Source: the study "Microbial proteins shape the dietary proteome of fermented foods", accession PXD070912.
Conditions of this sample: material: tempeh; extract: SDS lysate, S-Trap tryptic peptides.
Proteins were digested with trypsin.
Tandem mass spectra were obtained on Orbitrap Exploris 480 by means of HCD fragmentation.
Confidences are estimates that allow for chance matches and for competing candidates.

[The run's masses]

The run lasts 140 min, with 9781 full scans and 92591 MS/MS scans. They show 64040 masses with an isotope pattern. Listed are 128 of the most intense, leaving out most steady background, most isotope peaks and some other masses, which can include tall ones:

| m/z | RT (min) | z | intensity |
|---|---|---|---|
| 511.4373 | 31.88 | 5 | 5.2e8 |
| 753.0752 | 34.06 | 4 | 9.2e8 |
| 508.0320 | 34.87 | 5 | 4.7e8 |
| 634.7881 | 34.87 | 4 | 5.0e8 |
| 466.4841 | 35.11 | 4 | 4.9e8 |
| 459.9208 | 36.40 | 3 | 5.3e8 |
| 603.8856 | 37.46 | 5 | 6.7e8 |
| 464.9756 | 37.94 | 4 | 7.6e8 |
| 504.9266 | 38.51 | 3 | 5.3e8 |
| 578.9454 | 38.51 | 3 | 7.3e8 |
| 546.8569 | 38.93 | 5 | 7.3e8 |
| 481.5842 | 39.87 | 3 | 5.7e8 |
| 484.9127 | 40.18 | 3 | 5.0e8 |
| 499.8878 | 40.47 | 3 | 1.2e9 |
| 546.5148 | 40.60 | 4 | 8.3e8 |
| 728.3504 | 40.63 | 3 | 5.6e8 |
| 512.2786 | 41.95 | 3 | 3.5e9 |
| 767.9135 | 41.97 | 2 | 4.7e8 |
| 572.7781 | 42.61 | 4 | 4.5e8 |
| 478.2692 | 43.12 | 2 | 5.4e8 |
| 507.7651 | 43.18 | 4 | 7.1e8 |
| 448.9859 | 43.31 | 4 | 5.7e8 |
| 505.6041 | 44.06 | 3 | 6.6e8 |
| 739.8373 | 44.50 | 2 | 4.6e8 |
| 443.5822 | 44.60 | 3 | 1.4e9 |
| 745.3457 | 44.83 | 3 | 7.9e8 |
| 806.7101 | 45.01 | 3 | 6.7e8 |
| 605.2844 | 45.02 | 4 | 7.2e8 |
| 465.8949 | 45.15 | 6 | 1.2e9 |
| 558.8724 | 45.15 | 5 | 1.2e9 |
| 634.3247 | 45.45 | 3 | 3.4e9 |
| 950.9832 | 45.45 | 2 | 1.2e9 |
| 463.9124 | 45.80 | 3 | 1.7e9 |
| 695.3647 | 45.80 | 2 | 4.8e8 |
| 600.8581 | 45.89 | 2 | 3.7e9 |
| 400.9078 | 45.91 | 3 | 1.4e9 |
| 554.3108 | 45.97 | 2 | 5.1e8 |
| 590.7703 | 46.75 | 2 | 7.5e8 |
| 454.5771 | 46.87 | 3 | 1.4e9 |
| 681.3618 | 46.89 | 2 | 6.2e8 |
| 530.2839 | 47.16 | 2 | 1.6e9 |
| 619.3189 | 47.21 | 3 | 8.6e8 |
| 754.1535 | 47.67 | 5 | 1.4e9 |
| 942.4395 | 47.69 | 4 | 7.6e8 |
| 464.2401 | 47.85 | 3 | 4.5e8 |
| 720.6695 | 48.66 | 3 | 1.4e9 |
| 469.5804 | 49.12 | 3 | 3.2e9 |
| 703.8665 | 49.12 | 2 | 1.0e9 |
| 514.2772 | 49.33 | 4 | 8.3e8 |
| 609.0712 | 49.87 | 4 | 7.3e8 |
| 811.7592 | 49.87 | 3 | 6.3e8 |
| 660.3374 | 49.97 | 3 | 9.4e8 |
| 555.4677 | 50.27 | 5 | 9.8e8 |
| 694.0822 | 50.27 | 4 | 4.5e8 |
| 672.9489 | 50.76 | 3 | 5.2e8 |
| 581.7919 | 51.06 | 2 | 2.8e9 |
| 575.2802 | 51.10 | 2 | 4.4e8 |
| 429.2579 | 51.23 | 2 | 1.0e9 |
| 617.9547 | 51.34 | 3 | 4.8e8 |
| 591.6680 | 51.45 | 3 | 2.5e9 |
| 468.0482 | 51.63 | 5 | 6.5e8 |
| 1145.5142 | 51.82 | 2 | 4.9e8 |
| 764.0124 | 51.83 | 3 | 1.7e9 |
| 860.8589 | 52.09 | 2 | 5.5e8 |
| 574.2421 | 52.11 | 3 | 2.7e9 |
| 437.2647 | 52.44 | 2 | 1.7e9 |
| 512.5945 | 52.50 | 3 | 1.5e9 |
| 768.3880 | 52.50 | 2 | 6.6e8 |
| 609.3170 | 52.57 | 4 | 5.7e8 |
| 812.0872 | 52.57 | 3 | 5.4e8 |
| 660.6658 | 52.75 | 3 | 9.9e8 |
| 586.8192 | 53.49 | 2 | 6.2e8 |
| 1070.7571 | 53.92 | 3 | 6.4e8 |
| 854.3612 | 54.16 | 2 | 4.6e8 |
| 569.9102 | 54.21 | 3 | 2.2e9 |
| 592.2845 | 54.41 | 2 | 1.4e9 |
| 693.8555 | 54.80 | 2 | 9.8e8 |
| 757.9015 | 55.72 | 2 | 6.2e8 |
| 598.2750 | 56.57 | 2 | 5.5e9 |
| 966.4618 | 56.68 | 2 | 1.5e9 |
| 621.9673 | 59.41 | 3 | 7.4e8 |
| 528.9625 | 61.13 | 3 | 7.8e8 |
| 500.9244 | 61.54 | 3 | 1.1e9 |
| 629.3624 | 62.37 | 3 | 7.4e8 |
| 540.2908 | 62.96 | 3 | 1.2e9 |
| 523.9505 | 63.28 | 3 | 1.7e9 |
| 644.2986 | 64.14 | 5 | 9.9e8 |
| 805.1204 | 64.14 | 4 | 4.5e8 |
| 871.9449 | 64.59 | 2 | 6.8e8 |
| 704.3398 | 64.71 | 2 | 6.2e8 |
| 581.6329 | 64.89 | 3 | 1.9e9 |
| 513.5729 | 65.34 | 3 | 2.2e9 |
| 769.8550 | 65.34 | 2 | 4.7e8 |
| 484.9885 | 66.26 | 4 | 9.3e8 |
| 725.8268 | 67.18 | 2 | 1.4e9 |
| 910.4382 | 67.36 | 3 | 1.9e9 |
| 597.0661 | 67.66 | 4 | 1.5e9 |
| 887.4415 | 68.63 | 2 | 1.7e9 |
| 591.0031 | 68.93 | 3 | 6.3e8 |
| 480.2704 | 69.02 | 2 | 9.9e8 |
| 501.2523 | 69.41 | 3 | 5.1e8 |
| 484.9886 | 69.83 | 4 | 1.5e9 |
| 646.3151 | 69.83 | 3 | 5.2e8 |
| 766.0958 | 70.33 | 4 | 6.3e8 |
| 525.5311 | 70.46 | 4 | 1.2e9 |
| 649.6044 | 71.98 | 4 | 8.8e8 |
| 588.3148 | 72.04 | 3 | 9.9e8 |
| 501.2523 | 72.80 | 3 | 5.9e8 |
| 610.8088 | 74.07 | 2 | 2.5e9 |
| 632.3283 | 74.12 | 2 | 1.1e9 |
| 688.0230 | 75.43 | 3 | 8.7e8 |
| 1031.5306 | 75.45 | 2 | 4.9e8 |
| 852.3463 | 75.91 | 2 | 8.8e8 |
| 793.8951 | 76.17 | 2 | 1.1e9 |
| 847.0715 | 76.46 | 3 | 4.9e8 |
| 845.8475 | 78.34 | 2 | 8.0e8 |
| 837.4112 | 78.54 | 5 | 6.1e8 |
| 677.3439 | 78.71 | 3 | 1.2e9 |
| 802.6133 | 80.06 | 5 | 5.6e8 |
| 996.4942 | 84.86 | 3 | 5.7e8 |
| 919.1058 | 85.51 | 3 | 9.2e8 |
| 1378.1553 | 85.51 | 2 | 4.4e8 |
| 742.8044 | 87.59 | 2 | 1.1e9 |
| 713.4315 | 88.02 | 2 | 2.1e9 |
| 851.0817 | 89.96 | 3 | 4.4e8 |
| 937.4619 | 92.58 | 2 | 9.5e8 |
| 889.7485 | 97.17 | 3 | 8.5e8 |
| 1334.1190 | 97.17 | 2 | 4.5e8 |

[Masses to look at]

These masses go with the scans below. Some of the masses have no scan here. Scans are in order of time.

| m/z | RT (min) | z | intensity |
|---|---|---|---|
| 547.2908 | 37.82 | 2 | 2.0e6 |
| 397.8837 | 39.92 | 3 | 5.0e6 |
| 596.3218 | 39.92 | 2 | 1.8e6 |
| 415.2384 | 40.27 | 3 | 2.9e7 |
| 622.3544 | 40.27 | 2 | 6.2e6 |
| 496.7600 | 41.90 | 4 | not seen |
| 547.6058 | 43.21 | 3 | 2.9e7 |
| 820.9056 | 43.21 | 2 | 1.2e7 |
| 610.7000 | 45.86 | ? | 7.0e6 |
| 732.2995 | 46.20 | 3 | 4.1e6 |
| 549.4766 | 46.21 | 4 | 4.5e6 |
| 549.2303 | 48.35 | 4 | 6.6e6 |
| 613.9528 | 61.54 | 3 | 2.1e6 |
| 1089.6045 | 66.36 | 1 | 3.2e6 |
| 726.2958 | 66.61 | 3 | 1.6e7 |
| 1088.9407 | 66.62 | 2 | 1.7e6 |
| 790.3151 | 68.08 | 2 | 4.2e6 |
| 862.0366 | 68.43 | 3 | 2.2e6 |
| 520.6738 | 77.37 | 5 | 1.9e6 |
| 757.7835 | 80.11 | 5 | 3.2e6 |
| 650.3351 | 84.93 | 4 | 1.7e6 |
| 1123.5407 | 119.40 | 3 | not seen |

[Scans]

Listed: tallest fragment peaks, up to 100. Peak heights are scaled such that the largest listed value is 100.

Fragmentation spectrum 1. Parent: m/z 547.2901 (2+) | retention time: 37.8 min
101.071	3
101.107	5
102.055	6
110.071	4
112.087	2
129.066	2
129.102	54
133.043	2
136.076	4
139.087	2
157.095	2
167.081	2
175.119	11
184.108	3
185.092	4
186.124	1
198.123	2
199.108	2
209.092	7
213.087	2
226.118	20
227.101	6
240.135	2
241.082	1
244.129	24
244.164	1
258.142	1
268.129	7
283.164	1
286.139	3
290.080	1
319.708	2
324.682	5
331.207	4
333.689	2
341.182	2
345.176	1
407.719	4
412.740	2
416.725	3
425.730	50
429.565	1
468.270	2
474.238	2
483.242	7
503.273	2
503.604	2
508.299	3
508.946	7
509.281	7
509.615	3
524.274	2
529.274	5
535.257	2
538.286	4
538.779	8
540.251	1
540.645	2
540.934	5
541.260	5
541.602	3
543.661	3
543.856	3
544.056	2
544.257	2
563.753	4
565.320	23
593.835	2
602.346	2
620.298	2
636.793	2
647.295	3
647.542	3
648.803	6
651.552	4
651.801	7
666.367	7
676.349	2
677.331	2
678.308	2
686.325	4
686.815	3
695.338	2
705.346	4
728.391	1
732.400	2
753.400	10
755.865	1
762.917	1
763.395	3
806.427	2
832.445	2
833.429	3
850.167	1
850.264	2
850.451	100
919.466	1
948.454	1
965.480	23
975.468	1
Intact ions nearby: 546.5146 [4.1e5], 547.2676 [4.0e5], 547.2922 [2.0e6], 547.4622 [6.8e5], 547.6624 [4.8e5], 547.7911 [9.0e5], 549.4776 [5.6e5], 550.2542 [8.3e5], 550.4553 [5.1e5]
Peaks accounted for: 175.119 y_1 +R; 331.207 y_3 +GV; 468.270 y_4 +H; 565.320 y_5 +P; 283.164 y_5(2+); 666.367 y_6 +T; 333.689 y_6(2+); 753.400 y_7 +S; 850.451 y_8 +P; 425.730 y_8(2+); 965.480 y_9 +D; 483.242 y_9(2+); 244.129 b_2 +KD; 341.182 b_3 +P; 919.466 b_9; 324.682 y_6-18(2+); 832.445 y_8-18; 833.429 y_8-17; 416.725 y_8-18(2+); 948.454 y_9-17; 474.238 y_9-18(2+); 226.118 b_2-18; 227.101 b_2-17; 101.107 a_1; 538.286 parent-18(2+); 538.779 parent-17(2+); 129.102 internal-GV-28; 157.095 internal-GV; 167.081 internal-PS-18; 185.092 internal-PS; 199.108 internal-TP; 213.087 internal-DP; 268.129 internal-PST-18; 286.139 internal-PST; 110.071 H immonium; 112.087 R-17 immonium
Best hit: KDPSTPHGVR, very strong, 99%

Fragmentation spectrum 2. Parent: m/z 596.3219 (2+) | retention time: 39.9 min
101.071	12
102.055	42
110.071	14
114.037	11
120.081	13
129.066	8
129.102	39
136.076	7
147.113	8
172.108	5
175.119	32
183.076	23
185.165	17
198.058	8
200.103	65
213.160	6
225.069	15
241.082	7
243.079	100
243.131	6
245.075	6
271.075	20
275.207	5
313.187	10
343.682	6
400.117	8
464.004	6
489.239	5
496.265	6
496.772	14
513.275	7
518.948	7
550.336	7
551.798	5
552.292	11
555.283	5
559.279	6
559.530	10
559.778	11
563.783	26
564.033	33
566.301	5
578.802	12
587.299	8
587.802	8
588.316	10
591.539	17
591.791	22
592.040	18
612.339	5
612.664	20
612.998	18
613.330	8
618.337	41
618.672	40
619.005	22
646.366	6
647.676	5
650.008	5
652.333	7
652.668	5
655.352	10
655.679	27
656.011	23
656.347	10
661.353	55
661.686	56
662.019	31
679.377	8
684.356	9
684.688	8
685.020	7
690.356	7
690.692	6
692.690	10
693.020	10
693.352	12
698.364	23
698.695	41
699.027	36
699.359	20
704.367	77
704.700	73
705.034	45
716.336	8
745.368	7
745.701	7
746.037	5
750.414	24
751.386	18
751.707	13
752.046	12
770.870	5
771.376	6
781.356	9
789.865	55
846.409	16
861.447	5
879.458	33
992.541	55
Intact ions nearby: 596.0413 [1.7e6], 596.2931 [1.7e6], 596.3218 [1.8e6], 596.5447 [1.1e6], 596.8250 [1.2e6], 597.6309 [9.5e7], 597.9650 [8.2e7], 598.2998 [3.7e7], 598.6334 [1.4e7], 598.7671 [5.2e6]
Peaks accounted for: 147.113 y_1 +K; 275.207 y_2 +K; 550.336 y_4 +FQ; 679.377 y_5 +E; 750.414 y_6 +A; 879.458 y_7 +E; 992.541 y_8 +L; 496.772 y_8(2+); 200.103 b_2 +AQ; 313.187 b_3 +L; 129.102 y_1-18; 861.447 y_7-18; 551.798 y_9-18(2+); 552.292 y_9-17(2+); 183.076 b_2-17; 172.108 a_2; 101.071 Q immonium; 102.055 E immonium; 120.081 F immonium
Best hit: AQLEAEFQKK, very strong, 99%

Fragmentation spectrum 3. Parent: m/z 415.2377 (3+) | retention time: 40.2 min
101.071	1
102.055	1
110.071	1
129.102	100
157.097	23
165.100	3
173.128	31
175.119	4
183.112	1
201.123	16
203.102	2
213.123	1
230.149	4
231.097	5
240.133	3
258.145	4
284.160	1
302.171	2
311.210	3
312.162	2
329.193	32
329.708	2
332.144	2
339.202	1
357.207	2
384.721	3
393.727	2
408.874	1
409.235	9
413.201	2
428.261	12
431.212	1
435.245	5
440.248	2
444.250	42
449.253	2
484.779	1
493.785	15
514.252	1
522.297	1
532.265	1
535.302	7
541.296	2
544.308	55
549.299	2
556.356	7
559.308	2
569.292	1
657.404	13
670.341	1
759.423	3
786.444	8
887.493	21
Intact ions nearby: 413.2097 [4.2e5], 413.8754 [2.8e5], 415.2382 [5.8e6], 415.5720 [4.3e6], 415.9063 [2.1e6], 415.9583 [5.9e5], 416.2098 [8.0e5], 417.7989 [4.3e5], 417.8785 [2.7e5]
Peaks accounted for: 175.119 y_1 +R; 329.193 y_3 +PG; 165.100 y_3(2+); 428.261 y_4 +V; 556.356 y_5 +K; 657.404 y_6 +T; 786.444 y_7 +E; 393.727 y_7(2+); 887.493 y_8 +T; 444.250 y_8(2+); 493.785 y_9(2+) +V; 544.308 y_10(2+) +T; 157.097 b_2 +GV; 258.145 b_3 +T; 535.302 b_11(2+); 312.162 y_3-17; 384.721 y_7-18(2+); 435.245 y_8-18(2+); 484.779 y_9-18(2+); 240.133 b_3-18; 339.202 b_4-18; 440.248 b_5-18; 569.292 b_6-18; 670.341 b_7-18; 449.253 b_9-18(2+); 129.102 a_2; 230.149 a_3; 409.235 parent-18(3+); 173.128 internal-VT-28; 183.112 internal-VT-18; 201.123 internal-VT; 203.102 internal-TE-28; 231.097 internal-TE; 284.160 internal-TVT-18; 302.171 internal-TVT; 332.144 internal-TET; 431.212 internal-TVTE; 102.055 E immonium
Best hit: GVTVTETKVPGR, very strong, 99%

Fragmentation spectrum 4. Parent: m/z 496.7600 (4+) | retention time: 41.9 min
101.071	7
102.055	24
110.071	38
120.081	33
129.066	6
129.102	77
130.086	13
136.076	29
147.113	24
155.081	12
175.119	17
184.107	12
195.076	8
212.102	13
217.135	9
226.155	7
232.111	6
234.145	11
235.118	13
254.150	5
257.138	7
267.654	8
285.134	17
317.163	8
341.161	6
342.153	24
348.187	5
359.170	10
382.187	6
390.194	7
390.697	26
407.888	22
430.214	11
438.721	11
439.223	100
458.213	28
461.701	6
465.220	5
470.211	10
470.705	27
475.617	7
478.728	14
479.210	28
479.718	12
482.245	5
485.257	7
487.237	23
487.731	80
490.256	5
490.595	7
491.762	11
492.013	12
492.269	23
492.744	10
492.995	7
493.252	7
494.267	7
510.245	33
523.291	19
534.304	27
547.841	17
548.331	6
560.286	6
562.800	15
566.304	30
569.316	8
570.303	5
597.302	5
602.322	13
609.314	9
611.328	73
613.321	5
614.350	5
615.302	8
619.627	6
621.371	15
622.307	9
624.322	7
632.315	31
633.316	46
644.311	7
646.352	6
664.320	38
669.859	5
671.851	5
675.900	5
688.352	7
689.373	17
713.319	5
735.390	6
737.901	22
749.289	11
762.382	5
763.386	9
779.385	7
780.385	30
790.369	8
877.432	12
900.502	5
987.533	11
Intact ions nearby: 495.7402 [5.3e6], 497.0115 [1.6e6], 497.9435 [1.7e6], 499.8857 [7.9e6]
Peaks accounted for: 175.119 y_1 +R; 534.304 y_4 +PYV; 267.654 y_4(2+); 900.502 y_7 +HTK; 987.533 y_8 +S; 494.267 y_8(2+); 562.800 y_9(2+) +H; 611.328 y_10(2+) +P; 407.888 y_10(3+); 689.373 y_12(2+) +GV; 737.901 y_13(2+) +P; 492.269 y_13(3+); 285.134 b_2 +HF; 342.153 b_3 +G; 510.245 b_5 +PA; 664.320 b_7 +PG; 763.386 b_8 +V; 602.322 y_10-18(2+); 257.138 a_2; 735.390 a_8; 254.150 internal-PGV; 688.352 internal-PHSHTK; 110.071 H immonium; 120.081 F immonium; 136.076 Y immonium
Best hit: HFGPAPGVPHSHTKPYVR, very strong, 99%

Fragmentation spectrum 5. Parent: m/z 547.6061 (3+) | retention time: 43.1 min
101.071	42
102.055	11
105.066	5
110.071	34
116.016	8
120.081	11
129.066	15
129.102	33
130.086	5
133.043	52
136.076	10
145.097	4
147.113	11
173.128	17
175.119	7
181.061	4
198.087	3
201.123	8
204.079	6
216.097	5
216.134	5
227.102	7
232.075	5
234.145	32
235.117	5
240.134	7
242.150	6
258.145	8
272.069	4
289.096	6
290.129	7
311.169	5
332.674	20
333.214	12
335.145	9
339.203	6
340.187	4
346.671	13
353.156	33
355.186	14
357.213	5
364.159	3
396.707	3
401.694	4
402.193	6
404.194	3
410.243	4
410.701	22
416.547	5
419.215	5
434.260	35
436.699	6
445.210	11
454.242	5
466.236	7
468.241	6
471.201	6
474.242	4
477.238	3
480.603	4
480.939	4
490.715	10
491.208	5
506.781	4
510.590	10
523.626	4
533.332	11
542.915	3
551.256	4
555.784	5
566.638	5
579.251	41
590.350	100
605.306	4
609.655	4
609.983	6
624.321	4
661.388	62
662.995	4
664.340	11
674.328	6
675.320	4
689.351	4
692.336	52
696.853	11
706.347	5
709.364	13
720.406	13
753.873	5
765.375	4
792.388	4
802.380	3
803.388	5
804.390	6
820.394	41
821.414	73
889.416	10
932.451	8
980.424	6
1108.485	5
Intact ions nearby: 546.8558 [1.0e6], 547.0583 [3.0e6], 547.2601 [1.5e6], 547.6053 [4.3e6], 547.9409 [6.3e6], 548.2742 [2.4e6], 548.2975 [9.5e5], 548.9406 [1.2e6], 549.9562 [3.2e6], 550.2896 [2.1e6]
Peaks accounted for: 147.113 y_1 +K; 234.145 y_2 +S; 333.214 y_3 +V; 434.260 y_4 +T; 533.332 y_5 +V; 590.350 y_6 +G; 661.388 y_7 +A; 821.414 y_8 +C(+57.02); 216.097 b_2 +SQ; 353.156 b_3 +H; 579.251 b_5 +PE; 290.129 b_5(2+); 692.336 b_6 +L; 346.671 b_6(2+); 820.394 b_7 +Q; 410.701 b_7(2+); 980.424 b_8 +C(+57.02); 490.715 b_8(2+); 1108.485 b_10 +AG; 129.102 y_1-18; 130.086 y_1-17; 216.134 y_2-18; 804.390 y_8-17; 932.451 y_9-17; 466.236 y_9-18(2+); 198.087 b_2-18; 335.145 b_3-18; 674.328 b_6-18; 802.380 b_7-18; 401.694 b_7-18(2+); 551.256 a_5; 664.340 a_6; 129.066 internal-AG; 173.128 internal-VT-28; 201.123 internal-VT; 204.079 internal-C(+57.02)A-28; 227.102 internal-PE; 232.075 internal-C(+57.02)A; 235.117 internal-HP; 240.134 internal-GVT-18; 242.150 internal-LQ; 258.145 internal-GVT; 289.096 internal-QC(+57.02); 340.187 internal-PEL; 357.213 internal-GVTV; 364.159 internal-HPE; 101.071 Q immonium; 102.055 E immonium; 110.071 H immonium; 133.043 C(cam) immonium
Best hit: SQHPELQC(+57.02)AGVTVSK, very strong, 99%

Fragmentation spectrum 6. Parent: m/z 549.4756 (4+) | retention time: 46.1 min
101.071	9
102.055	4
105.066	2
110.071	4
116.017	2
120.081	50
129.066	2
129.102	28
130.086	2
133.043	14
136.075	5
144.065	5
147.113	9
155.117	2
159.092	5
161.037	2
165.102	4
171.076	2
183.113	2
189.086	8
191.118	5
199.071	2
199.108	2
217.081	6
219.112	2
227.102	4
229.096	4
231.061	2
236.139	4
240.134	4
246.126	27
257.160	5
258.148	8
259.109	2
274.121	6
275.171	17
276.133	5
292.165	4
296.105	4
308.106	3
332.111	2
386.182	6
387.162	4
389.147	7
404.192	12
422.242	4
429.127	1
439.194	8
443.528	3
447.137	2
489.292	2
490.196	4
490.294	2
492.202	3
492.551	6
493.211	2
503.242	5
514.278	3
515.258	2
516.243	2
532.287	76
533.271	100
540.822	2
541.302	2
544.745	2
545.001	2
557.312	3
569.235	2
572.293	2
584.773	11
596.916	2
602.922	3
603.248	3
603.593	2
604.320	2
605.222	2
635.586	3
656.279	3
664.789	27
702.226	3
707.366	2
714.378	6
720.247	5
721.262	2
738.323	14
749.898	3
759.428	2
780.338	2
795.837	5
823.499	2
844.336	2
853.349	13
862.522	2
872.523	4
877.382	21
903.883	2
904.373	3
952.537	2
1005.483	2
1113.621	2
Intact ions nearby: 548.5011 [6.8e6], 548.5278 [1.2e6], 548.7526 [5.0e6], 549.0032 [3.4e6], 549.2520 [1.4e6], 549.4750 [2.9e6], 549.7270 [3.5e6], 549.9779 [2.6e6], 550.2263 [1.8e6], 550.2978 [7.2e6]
Peaks accounted for: 492.202 y_4; 877.382 y_7 +PC(+57.02)K; 439.194 y_7(2+); 1005.483 y_8 +K; 503.242 y_8(2+); 584.773 y_9(2+) +Y; 664.789 y_10(2+) +C(+57.02); 443.528 y_10(3+); 738.323 y_11(2+) +F; 492.551 y_11(3+); 795.837 y_12(2+) +D; 853.349 y_13(2+) +N(+0.98); 569.235 y_13(3+); 602.922 y_14(3+) +T; 274.121 b_2 +C(+57.02)L; 389.147 b_3 +D; 490.196 b_4 +T; 605.222 b_5 +N(+0.98); 720.247 b_6 +D; 231.061 y_2-18; 387.162 y_3-18; 656.279 y_10-17(2+); 844.336 y_13-18(2+); 133.043 a_1; 246.126 a_2; 386.182 internal-KPC(+57.02); 447.137 internal-DTN(+0.98)D; 514.278 internal-KPC(+57.02)K; 120.081 F immonium; 136.075 Y immonium
Best hit: C(+57.02)LDTN(+0.98)DFC(+57.02)YKPC(+57.02)KSRDD, very strong, 99%

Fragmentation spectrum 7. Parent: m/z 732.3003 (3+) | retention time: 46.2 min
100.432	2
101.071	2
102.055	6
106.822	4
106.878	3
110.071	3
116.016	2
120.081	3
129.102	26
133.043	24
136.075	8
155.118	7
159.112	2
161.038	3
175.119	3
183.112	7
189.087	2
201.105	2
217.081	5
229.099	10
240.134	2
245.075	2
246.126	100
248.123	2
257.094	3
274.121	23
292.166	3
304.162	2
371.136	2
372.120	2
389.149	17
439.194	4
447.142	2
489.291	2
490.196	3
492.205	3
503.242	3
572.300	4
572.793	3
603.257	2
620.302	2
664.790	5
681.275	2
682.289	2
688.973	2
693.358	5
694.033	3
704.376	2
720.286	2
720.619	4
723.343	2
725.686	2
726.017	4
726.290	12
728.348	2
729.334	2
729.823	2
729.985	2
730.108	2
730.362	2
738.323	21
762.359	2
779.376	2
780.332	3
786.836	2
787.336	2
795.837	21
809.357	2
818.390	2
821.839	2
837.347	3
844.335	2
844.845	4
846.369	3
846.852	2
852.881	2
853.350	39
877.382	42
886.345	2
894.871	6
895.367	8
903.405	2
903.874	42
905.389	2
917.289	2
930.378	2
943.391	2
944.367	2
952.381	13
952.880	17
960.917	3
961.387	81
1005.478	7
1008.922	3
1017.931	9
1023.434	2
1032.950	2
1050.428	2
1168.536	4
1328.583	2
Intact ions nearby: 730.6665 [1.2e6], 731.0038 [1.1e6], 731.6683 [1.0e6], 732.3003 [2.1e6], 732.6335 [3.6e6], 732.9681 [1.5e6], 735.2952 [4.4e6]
The same neutral mass as scan 6, at another charge and at about the same time. Recurring here: scan 6's y_7, y_7(2+), y_8, y_8(2+), y_10(2+), y_11(2+), y_12(2+) and y_13(2+).
Peaks accounted for: 492.205 y_4; 620.302 y_5 +K; 780.332 y_6 +C(+57.02); 877.382 y_7 +P; 439.194 y_7(2+); 1005.478 y_8 +K; 503.242 y_8(2+); 1168.536 y_9 +Y; 1328.583 y_10 +C(+57.02); 664.790 y_10(2+); 738.323 y_11(2+) +F; 795.837 y_12(2+) +D; 853.350 y_13(2+) +N(+0.98); 903.874 y_14(2+) +T; 961.387 y_15(2+) +D; 1017.931 y_16(2+) +L; 274.121 b_2 +C(+57.02)L; 389.149 b_3 +D; 490.196 b_4 +T; 786.836 y_12-18(2+); 844.845 y_13-17(2+); 894.871 y_14-18(2+); 895.367 y_14-17(2+); 952.381 y_15-18(2+); 952.880 y_15-17(2+); 1008.922 y_16-18(2+); 371.136 b_3-18; 133.043 a_1; 246.126 a_2; 726.290 parent-18(3+); 189.087 internal-DT-28; 217.081 internal-DT; 292.166 internal-YK; 120.081 F immonium; 136.075 Y immonium; 787.336 y_12-18(2+) iso1
Best hit: C(+57.02)LDTN(+0.98)DFC(+57.02)YKPC(+57.02)KSRDD, very strong, 99%

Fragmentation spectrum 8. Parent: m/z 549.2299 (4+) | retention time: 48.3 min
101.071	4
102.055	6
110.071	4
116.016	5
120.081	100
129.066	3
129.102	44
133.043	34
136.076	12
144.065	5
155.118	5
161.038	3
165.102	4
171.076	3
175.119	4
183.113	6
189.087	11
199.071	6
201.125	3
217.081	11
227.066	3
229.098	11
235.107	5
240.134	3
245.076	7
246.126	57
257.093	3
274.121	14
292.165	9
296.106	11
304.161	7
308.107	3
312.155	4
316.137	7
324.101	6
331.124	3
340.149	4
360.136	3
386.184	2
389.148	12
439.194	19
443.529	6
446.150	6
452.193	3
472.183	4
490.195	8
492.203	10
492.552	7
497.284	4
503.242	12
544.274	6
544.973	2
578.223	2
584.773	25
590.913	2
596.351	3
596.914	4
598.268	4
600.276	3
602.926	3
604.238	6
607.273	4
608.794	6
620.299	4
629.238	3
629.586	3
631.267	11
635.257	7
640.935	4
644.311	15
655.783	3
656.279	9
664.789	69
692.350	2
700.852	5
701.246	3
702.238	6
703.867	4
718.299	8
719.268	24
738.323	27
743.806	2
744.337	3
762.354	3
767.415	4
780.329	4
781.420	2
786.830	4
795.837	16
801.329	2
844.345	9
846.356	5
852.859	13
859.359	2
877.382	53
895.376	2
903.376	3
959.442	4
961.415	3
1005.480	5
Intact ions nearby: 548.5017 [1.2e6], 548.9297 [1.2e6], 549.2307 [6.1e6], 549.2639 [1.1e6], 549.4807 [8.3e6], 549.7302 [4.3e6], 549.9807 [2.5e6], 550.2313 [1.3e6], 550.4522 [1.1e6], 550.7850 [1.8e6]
Compared with scan 6, the neutral mass is about 0.98 Da lighter. Recurring here: that scan's y_8, y_8(2+), y_9(2+), y_10(2+), y_10(3+), y_11(2+), y_11(3+) and y_12(2+). Moved by the same mass, divided by the ion's charge: that scan's b_5 to 604.238, b_6 to 719.268, y_13(2+) to 852.859.
Peaks accounted for: 492.203 y_4; 620.299 y_5 +K; 780.329 y_6 +C(+57.02); 877.382 y_7 +P; 439.194 y_7(2+); 1005.480 y_8 +K; 503.242 y_8(2+); 584.773 y_9(2+) +Y; 664.789 y_10(2+) +C(+57.02); 443.529 y_10(3+); 738.323 y_11(2+) +F; 492.552 y_11(3+); 795.837 y_12(2+) +D; 852.859 y_13(2+) +N; 903.376 y_14(2+) +T; 452.193 y_14(4+); 640.935 y_15(3+) +D; 274.121 b_2 +C(+57.02)L; 389.148 b_3 +D; 490.195 b_4 +T; 604.238 b_5 +N; 719.268 b_6 +D; 895.376 b_14(2+); 655.783 y_10-18(2+); 656.279 y_10-17(2+); 786.830 y_12-18(2+); 844.345 y_13-17(2+); 472.183 b_4-18; 702.238 b_6-17; 133.043 a_1; 246.126 a_2; 544.973 parent-17(4+); 189.087 internal-DT-28; 199.071 internal-DT-18; 217.081 internal-DT; 292.165 internal-YK; 296.106 internal-C(+57.02)Y-28; 308.107 internal-FC(+57.02); 324.101 internal-C(+57.02)Y; 331.124 internal-DTN; 386.184 internal-KPC(+57.02); 446.150 internal-DTND; 120.081 F immonium; 136.076 Y immonium
Best hit: C(+57.02)LDTNDFC(+57.02)YKPC(+57.02)KSRDD, very strong, 99%

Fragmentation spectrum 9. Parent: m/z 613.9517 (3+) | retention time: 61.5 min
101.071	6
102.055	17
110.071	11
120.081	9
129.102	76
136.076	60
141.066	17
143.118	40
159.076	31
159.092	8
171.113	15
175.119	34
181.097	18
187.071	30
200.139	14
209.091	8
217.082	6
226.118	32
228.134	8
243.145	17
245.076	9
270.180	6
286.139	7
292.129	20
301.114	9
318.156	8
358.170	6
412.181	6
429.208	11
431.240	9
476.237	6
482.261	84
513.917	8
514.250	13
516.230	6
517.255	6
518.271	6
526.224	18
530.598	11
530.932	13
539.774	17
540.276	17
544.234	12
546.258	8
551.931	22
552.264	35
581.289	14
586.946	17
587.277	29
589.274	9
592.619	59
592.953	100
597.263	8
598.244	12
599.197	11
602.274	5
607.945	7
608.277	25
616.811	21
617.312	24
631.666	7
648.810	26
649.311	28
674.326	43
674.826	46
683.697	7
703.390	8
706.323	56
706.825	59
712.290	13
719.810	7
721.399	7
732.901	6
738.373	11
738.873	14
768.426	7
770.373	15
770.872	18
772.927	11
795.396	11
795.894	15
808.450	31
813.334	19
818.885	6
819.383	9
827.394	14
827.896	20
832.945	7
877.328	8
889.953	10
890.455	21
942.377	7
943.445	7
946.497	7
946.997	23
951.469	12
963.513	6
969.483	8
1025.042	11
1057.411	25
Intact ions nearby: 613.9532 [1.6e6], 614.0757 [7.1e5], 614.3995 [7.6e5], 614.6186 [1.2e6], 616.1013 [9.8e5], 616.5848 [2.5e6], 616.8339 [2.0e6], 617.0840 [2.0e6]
Peaks accounted for: no assignments
Best hit: no reliable match

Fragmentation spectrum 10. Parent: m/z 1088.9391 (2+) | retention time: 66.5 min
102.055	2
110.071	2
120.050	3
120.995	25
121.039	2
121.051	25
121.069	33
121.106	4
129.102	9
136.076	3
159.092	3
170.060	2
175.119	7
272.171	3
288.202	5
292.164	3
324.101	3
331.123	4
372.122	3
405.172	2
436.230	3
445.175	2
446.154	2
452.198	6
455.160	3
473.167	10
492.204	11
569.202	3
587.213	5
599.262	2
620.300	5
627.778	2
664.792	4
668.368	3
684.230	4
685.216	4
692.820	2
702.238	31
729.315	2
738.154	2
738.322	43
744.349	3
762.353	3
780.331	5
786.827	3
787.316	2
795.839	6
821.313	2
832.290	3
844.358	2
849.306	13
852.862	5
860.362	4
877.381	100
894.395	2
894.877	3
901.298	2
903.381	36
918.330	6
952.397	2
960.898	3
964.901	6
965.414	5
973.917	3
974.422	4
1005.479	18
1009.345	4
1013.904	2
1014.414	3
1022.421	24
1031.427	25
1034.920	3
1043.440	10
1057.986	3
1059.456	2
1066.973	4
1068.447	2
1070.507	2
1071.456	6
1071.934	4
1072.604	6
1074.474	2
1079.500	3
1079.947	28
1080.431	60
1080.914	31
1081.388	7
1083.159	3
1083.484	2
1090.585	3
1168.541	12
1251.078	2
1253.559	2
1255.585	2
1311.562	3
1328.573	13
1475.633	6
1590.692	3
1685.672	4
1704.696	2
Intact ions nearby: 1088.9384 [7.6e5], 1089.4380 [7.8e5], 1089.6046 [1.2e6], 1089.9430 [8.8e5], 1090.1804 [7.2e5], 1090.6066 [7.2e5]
Against scan 8, this peptide measures about 17.03 Da lighter. The peaks in common include scan 8's y_6, y_7, y_8, y_10(2+), y_11(2+), y_12(2+), y_13(2+) and y_14(2+). Shifted by that mass: scan 8's b_3 to 372.122, b_4 to 473.167, b_5 to 587.213, b_6 to 702.238.
Peaks accounted for: 405.172 y_3 +RDD; 492.204 y_4 +S; 620.300 y_5 +K; 780.331 y_6 +C(+57.02); 877.381 y_7 +P; 1005.479 y_8 +K; 1168.541 y_9 +Y; 1328.573 y_10 +C(+57.02); 664.792 y_10(2+); 1475.633 y_11 +F; 738.322 y_11(2+); 795.839 y_12(2+) +D; 1704.696 y_13 +N; 852.862 y_13(2+); 903.381 y_14(2+) +T; 960.898 y_15(2+) +D; 372.122 b_3 +C(+39.99)LD; 473.167 b_4 +T; 587.213 b_5 +N; 702.238 b_6 +D; 849.306 b_7 +F; 1009.345 b_8 +C(+57.02); 1685.672 b_13; 964.901 b_15(2+) +SR; 1022.421 b_16(2+) +D; 860.362 y_7-17; 729.315 y_11-18(2+); 786.827 y_12-18(2+); 787.316 y_12-17(2+); 894.877 y_14-17(2+); 455.160 b_4-18; 569.202 b_5-18; 684.230 b_6-18; 685.216 b_6-17; 832.290 b_7-17; 1013.904 b_16-17(2+); 445.175 a_4; 821.313 a_7; 1079.947 parent-18(2+); 1080.431 parent-17(2+); 292.164 internal-YK; 324.101 internal-C(+57.02)Y; 331.123 internal-DTN; 446.154 internal-DTND; 452.198 internal-C(+57.02)YK; 599.262 internal-FC(+57.02)YK; 744.349 internal-PC(+57.02)KSRD; 136.076 Y immonium; 1014.414 b_16-17(2+) iso1
Best hit: C(+39.99)LDTNDFC(+57.02)YKPC(+57.02)KSRDD, moderate, 75%; alternatively another sequence or form, very weak, 25%

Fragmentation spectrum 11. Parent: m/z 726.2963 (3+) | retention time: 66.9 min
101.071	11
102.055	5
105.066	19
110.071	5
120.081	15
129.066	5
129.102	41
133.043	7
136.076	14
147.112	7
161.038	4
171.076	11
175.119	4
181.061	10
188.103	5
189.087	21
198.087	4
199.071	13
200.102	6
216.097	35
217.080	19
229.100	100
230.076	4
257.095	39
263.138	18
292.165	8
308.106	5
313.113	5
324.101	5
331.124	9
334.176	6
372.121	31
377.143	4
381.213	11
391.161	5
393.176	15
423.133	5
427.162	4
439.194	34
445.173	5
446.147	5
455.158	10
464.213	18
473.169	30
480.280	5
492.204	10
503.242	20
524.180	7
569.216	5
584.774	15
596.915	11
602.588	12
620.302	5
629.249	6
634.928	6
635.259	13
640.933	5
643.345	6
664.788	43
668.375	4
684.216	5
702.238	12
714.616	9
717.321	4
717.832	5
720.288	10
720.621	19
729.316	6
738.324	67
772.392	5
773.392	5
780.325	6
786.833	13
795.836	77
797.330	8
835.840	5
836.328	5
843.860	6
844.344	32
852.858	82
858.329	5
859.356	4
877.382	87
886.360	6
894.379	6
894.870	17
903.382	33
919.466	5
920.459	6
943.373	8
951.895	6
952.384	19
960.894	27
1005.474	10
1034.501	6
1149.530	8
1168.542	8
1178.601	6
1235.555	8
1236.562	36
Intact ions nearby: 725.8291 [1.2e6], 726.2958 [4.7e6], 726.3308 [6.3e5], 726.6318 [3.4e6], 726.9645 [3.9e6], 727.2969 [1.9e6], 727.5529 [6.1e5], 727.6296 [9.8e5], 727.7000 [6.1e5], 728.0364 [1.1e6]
Compared with scan 8, this peptide measures about 17.02 Da lighter. Shared peaks include that scan's y_8(2+), y_9(2+), y_10(2+), y_11(2+), y_12(2+), y_13(2+), y_14(2+) and y_15(3+). Moved by the same mass: scan 8's b_2 to 257.095, b_3 to 372.121, b_4 to 473.169, b_6 to 702.238.
Peaks accounted for: 492.204 y_4; 620.302 y_5 +K; 780.325 y_6 +C(+57.02); 877.382 y_7 +P; 439.194 y_7(2+); 1005.474 y_8 +K; 503.242 y_8(2+); 1168.542 y_9 +Y; 584.774 y_9(2+); 664.788 y_10(2+) +C(+57.02); 738.324 y_11(2+) +F; 795.836 y_12(2+) +D; 852.858 y_13(2+) +N; 903.382 y_14(2+) +T; 602.588 y_14(3+); 960.894 y_15(2+) +D; 640.933 y_15(3+); 257.095 b_2 +C(+39.99)L; 372.121 b_3 +D; 473.169 b_4 +T; 702.238 b_6 +ND; 729.316 y_11-18(2+); 786.833 y_12-18(2+); 843.860 y_13-18(2+); 844.344 y_13-17(2+); 894.379 y_14-18(2+); 894.870 y_14-17(2+); 951.895 y_15-18(2+); 952.384 y_15-17(2+); 455.158 b_4-18; 229.100 a_2; 445.173 a_4; 720.288 parent-18(3+); 720.621 parent-17(3+); 188.103 internal-TN-28; 189.087 internal-DT-28; 198.087 internal-TN-18; 199.071 internal-DT-18; 216.097 internal-TN; 217.080 internal-DT; 230.076 internal-ND; 292.165 internal-YK; 308.106 internal-FC(+57.02); 313.113 internal-DTN-18; 324.101 internal-C(+57.02)Y; 331.124 internal-DTN; 377.143 internal-NDF; 423.133 internal-DFC(+57.02); 120.081 F immonium; 133.043 C(cam) immonium; 136.076 Y immonium
Best hit: C(+39.99)LDTNDFC(+57.02)YKPC(+57.02)KSRDD, moderate, 75%; alternatively another sequence or form, very weak, 25%

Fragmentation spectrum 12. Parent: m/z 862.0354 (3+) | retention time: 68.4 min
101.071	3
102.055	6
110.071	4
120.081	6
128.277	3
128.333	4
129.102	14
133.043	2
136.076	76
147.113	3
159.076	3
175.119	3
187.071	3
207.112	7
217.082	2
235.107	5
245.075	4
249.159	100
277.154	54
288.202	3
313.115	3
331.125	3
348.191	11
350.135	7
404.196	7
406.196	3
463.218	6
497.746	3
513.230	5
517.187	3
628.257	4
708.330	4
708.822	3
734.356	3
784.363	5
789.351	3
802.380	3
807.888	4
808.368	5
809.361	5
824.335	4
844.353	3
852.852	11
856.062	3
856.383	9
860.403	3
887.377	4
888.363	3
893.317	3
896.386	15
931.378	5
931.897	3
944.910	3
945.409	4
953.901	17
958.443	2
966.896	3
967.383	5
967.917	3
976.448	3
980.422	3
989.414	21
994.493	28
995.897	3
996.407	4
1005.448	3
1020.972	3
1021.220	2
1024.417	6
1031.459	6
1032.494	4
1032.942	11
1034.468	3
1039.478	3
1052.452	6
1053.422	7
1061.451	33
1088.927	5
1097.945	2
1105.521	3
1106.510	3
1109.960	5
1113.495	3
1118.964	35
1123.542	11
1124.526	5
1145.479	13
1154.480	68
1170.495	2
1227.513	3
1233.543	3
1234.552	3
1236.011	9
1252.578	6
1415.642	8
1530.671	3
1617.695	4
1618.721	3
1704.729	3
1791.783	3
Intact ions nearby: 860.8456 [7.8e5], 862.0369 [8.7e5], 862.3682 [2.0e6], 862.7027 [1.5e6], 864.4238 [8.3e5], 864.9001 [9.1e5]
Peaks accounted for: 147.113 y_1 +K; 1415.642 y_13; 708.330 y_13(2+); 1530.671 y_14 +D; 1617.695 y_15 +S; 809.361 y_15(2+); 1704.729 y_16 +S; 852.852 y_16(2+); 1791.783 y_17 +S; 896.386 y_17(2+); 1053.422 b_10; 628.257 b_12(2+) +DS; 1145.479 b_22(2+); 129.102 y_1-18; 277.154 y_2-17; 844.353 y_16-17(2+); 887.377 y_17-18(2+); 931.378 y_18-17(2+); 110.071 H immonium; 120.081 F immonium
Best hit: IHDHDSSSSSDSDNDKTSATDSFK as its M+1 isotope, weak, 55%; alternatively another sequence or form, weak, 45%

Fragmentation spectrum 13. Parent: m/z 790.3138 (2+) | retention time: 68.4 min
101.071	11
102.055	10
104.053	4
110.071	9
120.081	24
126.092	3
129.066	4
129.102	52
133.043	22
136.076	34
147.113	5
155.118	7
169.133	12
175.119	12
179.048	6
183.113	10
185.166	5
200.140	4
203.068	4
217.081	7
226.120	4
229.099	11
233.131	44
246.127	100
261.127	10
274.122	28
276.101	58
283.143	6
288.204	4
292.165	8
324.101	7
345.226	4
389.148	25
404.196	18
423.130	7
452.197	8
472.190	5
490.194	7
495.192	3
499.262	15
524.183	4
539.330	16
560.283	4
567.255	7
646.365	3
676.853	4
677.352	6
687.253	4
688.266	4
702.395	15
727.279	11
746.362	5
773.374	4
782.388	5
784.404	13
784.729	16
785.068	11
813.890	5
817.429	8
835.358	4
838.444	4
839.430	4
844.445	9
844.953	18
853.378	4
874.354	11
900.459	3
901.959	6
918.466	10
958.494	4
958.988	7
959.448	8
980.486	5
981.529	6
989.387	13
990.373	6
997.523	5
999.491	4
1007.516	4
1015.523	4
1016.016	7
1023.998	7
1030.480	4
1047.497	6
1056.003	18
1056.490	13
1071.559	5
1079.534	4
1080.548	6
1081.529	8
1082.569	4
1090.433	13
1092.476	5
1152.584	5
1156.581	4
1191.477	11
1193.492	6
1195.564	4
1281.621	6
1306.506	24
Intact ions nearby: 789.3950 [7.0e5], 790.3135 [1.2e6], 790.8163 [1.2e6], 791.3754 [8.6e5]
Peaks accounted for: 179.048 y_1 +C(+57.02); 276.101 y_2 +P; 404.196 y_3 +K; 567.255 y_4 +Y; 727.279 y_5 +C(+57.02); 874.354 y_6 +F; 989.387 y_7 +D; 495.192 y_7(2+); 1090.433 y_8 +T; 1191.477 y_9 +T; 1306.506 y_10 +D; 274.122 b_2 +C(+57.02)L; 389.148 b_3 +D; 490.194 b_4 +T; 472.190 b_4-18; 688.266 b_6-18; 133.043 a_1; 246.127 a_2; 217.081 internal-DT; 292.165 internal-YK; 324.101 internal-C(+57.02)Y; 423.130 internal-DFC(+57.02); 452.197 internal-C(+57.02)YK; 524.183 internal-TDFC(+57.02); 120.081 F immonium; 136.076 Y immonium
Best hit: C(+57.02)LDTTDFC(+57.02)YKPC(+57.02), very strong, 99%

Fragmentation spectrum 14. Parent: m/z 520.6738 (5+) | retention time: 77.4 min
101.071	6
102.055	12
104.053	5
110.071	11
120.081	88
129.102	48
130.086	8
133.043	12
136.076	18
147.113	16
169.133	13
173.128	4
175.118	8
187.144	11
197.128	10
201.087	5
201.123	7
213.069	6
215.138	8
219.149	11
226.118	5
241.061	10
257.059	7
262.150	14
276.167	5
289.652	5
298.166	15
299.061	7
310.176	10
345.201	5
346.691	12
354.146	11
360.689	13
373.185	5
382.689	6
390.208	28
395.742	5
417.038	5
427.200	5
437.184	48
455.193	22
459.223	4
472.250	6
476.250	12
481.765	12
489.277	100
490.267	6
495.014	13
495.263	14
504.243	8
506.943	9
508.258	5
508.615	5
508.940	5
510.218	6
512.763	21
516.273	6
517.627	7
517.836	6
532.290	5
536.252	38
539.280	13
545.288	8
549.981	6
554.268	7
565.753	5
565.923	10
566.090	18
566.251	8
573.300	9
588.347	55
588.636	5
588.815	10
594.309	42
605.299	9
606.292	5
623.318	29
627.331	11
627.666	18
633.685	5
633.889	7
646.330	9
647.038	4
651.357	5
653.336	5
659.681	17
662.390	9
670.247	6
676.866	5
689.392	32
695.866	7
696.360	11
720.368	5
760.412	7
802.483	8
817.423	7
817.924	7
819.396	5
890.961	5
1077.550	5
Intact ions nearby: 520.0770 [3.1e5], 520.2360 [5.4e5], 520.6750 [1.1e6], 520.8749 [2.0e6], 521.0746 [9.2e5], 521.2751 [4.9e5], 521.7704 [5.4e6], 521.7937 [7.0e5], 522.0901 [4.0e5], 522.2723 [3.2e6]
Peaks accounted for: 147.113 y_1 +K; 310.176 y_2 +Y; 662.390 y_6; 276.167 b_2 +FK; 476.250 b_4 +AE; 623.318 b_5 +F; 720.368 b_6 +P; 360.689 b_6(2+); 129.102 y_1-18; 130.086 y_1-17; 459.223 b_4-17; 606.292 b_5-17; 481.765 b_8-18(2+); 817.423 b_14-17(2+); 490.267 internal-FDKV; 102.055 E immonium; 120.081 F immonium; 136.076 Y immonium; 817.924 b_14-17(2+) iso1
Best hit: FKAEFPIFDKVDVNGDNAAPLYK as its M+1 isotope, moderate, 75%; alternatively FKAEFPIFDKVDVN(+0.98)GDNAAPLYK, very weak, 10%; alternatively another sequence or form, very weak, 15%

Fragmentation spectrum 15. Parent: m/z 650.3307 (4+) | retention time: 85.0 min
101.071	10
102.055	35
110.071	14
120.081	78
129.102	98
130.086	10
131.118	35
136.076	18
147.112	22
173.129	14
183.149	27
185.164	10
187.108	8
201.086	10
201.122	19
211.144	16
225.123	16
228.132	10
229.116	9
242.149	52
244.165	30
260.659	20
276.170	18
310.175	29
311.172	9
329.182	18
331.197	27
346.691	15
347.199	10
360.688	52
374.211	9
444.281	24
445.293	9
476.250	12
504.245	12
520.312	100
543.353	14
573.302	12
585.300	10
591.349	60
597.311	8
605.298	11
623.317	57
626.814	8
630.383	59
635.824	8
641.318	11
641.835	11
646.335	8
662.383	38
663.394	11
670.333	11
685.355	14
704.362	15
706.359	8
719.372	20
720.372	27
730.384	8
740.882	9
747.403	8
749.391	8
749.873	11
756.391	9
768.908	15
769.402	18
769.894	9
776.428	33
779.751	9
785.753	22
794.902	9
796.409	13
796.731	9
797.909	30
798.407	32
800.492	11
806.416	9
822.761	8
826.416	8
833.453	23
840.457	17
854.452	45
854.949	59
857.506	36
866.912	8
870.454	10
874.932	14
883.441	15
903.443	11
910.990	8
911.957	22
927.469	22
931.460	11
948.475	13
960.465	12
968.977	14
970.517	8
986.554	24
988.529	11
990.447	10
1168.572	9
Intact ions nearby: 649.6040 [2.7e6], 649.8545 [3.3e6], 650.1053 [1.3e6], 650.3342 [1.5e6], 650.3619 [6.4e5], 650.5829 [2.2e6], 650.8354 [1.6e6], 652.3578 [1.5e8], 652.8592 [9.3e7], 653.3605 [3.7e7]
Peaks accounted for: 147.112 y_1 +K; 310.175 y_2 +Y; 520.312 y_4 +PL; 260.659 y_4(2+); 591.349 y_5 +A; 662.383 y_6 +A; 776.428 y_7 +N; 948.475 y_9 +GD; 883.441 y_16(2+); 276.170 b_2 +FK; 476.250 b_4 +AE; 623.317 b_5 +F; 720.372 b_6 +P; 360.688 b_6(2+); 833.453 b_7 +I; 719.372 b_12(2+); 768.908 b_13(2+) +V; 911.957 b_16(2+) +NGD; 968.977 b_17(2+) +N; 129.102 y_1-18; 130.086 y_1-17; 874.932 y_16-17(2+); 903.443 b_16-17(2+); 960.465 b_17-17(2+); 183.149 internal-PI-28; 201.086 internal-AE; 211.144 internal-PI; 102.055 E immonium; 120.081 F immonium; 136.076 Y immonium; 769.402 b_13(2+) iso1
Best hit: FKAEFPIFDKVDVNGDNAAPLYK, strong, 90%
Likely co-fragmented peptide: LQSPDDERKQIVTVEGGLSVISPK, charge 4, m/z 649.60; its peaks: 242.149 b_2; 244.165 y_2; 329.182 b_3; 331.197 y_3; 444.281 y_4; 630.383 y_6; 857.506 y_9; 986.554 y_10

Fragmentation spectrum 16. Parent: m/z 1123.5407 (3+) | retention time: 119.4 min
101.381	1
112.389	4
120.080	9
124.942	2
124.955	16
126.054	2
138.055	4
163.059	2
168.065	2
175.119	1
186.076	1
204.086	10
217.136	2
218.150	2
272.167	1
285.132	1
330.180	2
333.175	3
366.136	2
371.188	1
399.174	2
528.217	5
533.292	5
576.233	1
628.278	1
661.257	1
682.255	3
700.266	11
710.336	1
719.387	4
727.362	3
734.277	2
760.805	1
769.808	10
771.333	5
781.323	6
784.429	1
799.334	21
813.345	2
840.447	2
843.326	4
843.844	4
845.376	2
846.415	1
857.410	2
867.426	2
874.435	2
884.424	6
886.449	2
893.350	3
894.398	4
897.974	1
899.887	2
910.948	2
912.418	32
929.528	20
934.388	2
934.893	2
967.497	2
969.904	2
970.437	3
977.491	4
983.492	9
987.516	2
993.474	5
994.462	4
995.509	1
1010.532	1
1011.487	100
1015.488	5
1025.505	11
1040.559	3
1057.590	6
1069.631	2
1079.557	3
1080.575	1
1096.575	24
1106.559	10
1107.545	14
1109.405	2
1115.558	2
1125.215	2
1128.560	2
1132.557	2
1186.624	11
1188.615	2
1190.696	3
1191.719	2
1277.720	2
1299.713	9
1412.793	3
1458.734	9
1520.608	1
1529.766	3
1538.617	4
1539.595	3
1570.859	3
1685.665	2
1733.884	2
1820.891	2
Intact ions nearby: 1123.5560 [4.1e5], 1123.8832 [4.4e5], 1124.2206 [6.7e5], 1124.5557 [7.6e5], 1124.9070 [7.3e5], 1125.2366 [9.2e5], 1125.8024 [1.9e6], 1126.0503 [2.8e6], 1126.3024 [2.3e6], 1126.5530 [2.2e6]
Peaks accounted for: 218.150 y_2 +AK; 333.175 y_3 +D; 533.292 y_5 +SI; 719.387 y_7 +SV; 929.528 y_9 +PI; 1057.590 y_10 +Q; 1186.624 y_11 +E; 1299.713 y_12 +L; 1412.793 y_13 +I; 1570.859 y_15 +SA; 576.233 b_5; 893.350 b_8 +STE; 1538.617 b_14; 1685.665 b_15 +F; 1040.559 y_10-17; 1520.608 b_14-18; 217.136 a_2; 120.080 F immonium
Best hit: IMSDESTESETEQAFLSAILEQPISVSIDAK, strong, 90%

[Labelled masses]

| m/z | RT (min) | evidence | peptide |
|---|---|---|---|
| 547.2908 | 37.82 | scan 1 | KDPSTPHGVR |
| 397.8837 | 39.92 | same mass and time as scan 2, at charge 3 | AQLEAEFQKK |
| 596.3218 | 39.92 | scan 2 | AQLEAEFQKK |
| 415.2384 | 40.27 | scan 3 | GVTVTETKVPGR |
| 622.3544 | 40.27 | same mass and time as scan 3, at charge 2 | GVTVTETKVPGR |
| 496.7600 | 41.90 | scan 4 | HFGPAPGVPHSHTKPYVR |
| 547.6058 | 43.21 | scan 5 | SQHPELQC(+57.02)AGVTVSK |
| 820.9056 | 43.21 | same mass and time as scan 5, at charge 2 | SQHPELQC(+57.02)AGVTVSK |
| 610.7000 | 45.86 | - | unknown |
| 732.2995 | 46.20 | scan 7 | C(+57.02)LDTN(+0.98)DFC(+57.02)YKPC(+57.02)KSRDD |
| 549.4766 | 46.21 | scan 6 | C(+57.02)LDTN(+0.98)DFC(+57.02)YKPC(+57.02)KSRDD |
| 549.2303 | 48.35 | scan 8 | C(+57.02)LDTNDFC(+57.02)YKPC(+57.02)KSRDD |
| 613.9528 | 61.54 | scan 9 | unknown |
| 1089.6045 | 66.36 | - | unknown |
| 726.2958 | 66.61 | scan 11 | C(+39.99)LDTNDFC(+57.02)YKPC(+57.02)KSRDD (uncertain) |
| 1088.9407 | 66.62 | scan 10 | C(+39.99)LDTNDFC(+57.02)YKPC(+57.02)KSRDD (uncertain) |
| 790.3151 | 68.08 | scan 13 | C(+57.02)LDTTDFC(+57.02)YKPC(+57.02) |
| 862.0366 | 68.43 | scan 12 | IHDHDSSSSSDSDNDKTSATDSFK as its M+1 isotope (uncertain) |
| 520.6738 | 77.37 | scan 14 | FKAEFPIFDKVDVNGDNAAPLYK as its M+1 isotope (uncertain) |
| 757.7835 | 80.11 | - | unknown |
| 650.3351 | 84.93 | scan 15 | FKAEFPIFDKVDVNGDNAAPLYK |
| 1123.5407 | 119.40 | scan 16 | IMSDESTESETEQAFLSAILEQPISVSIDAK |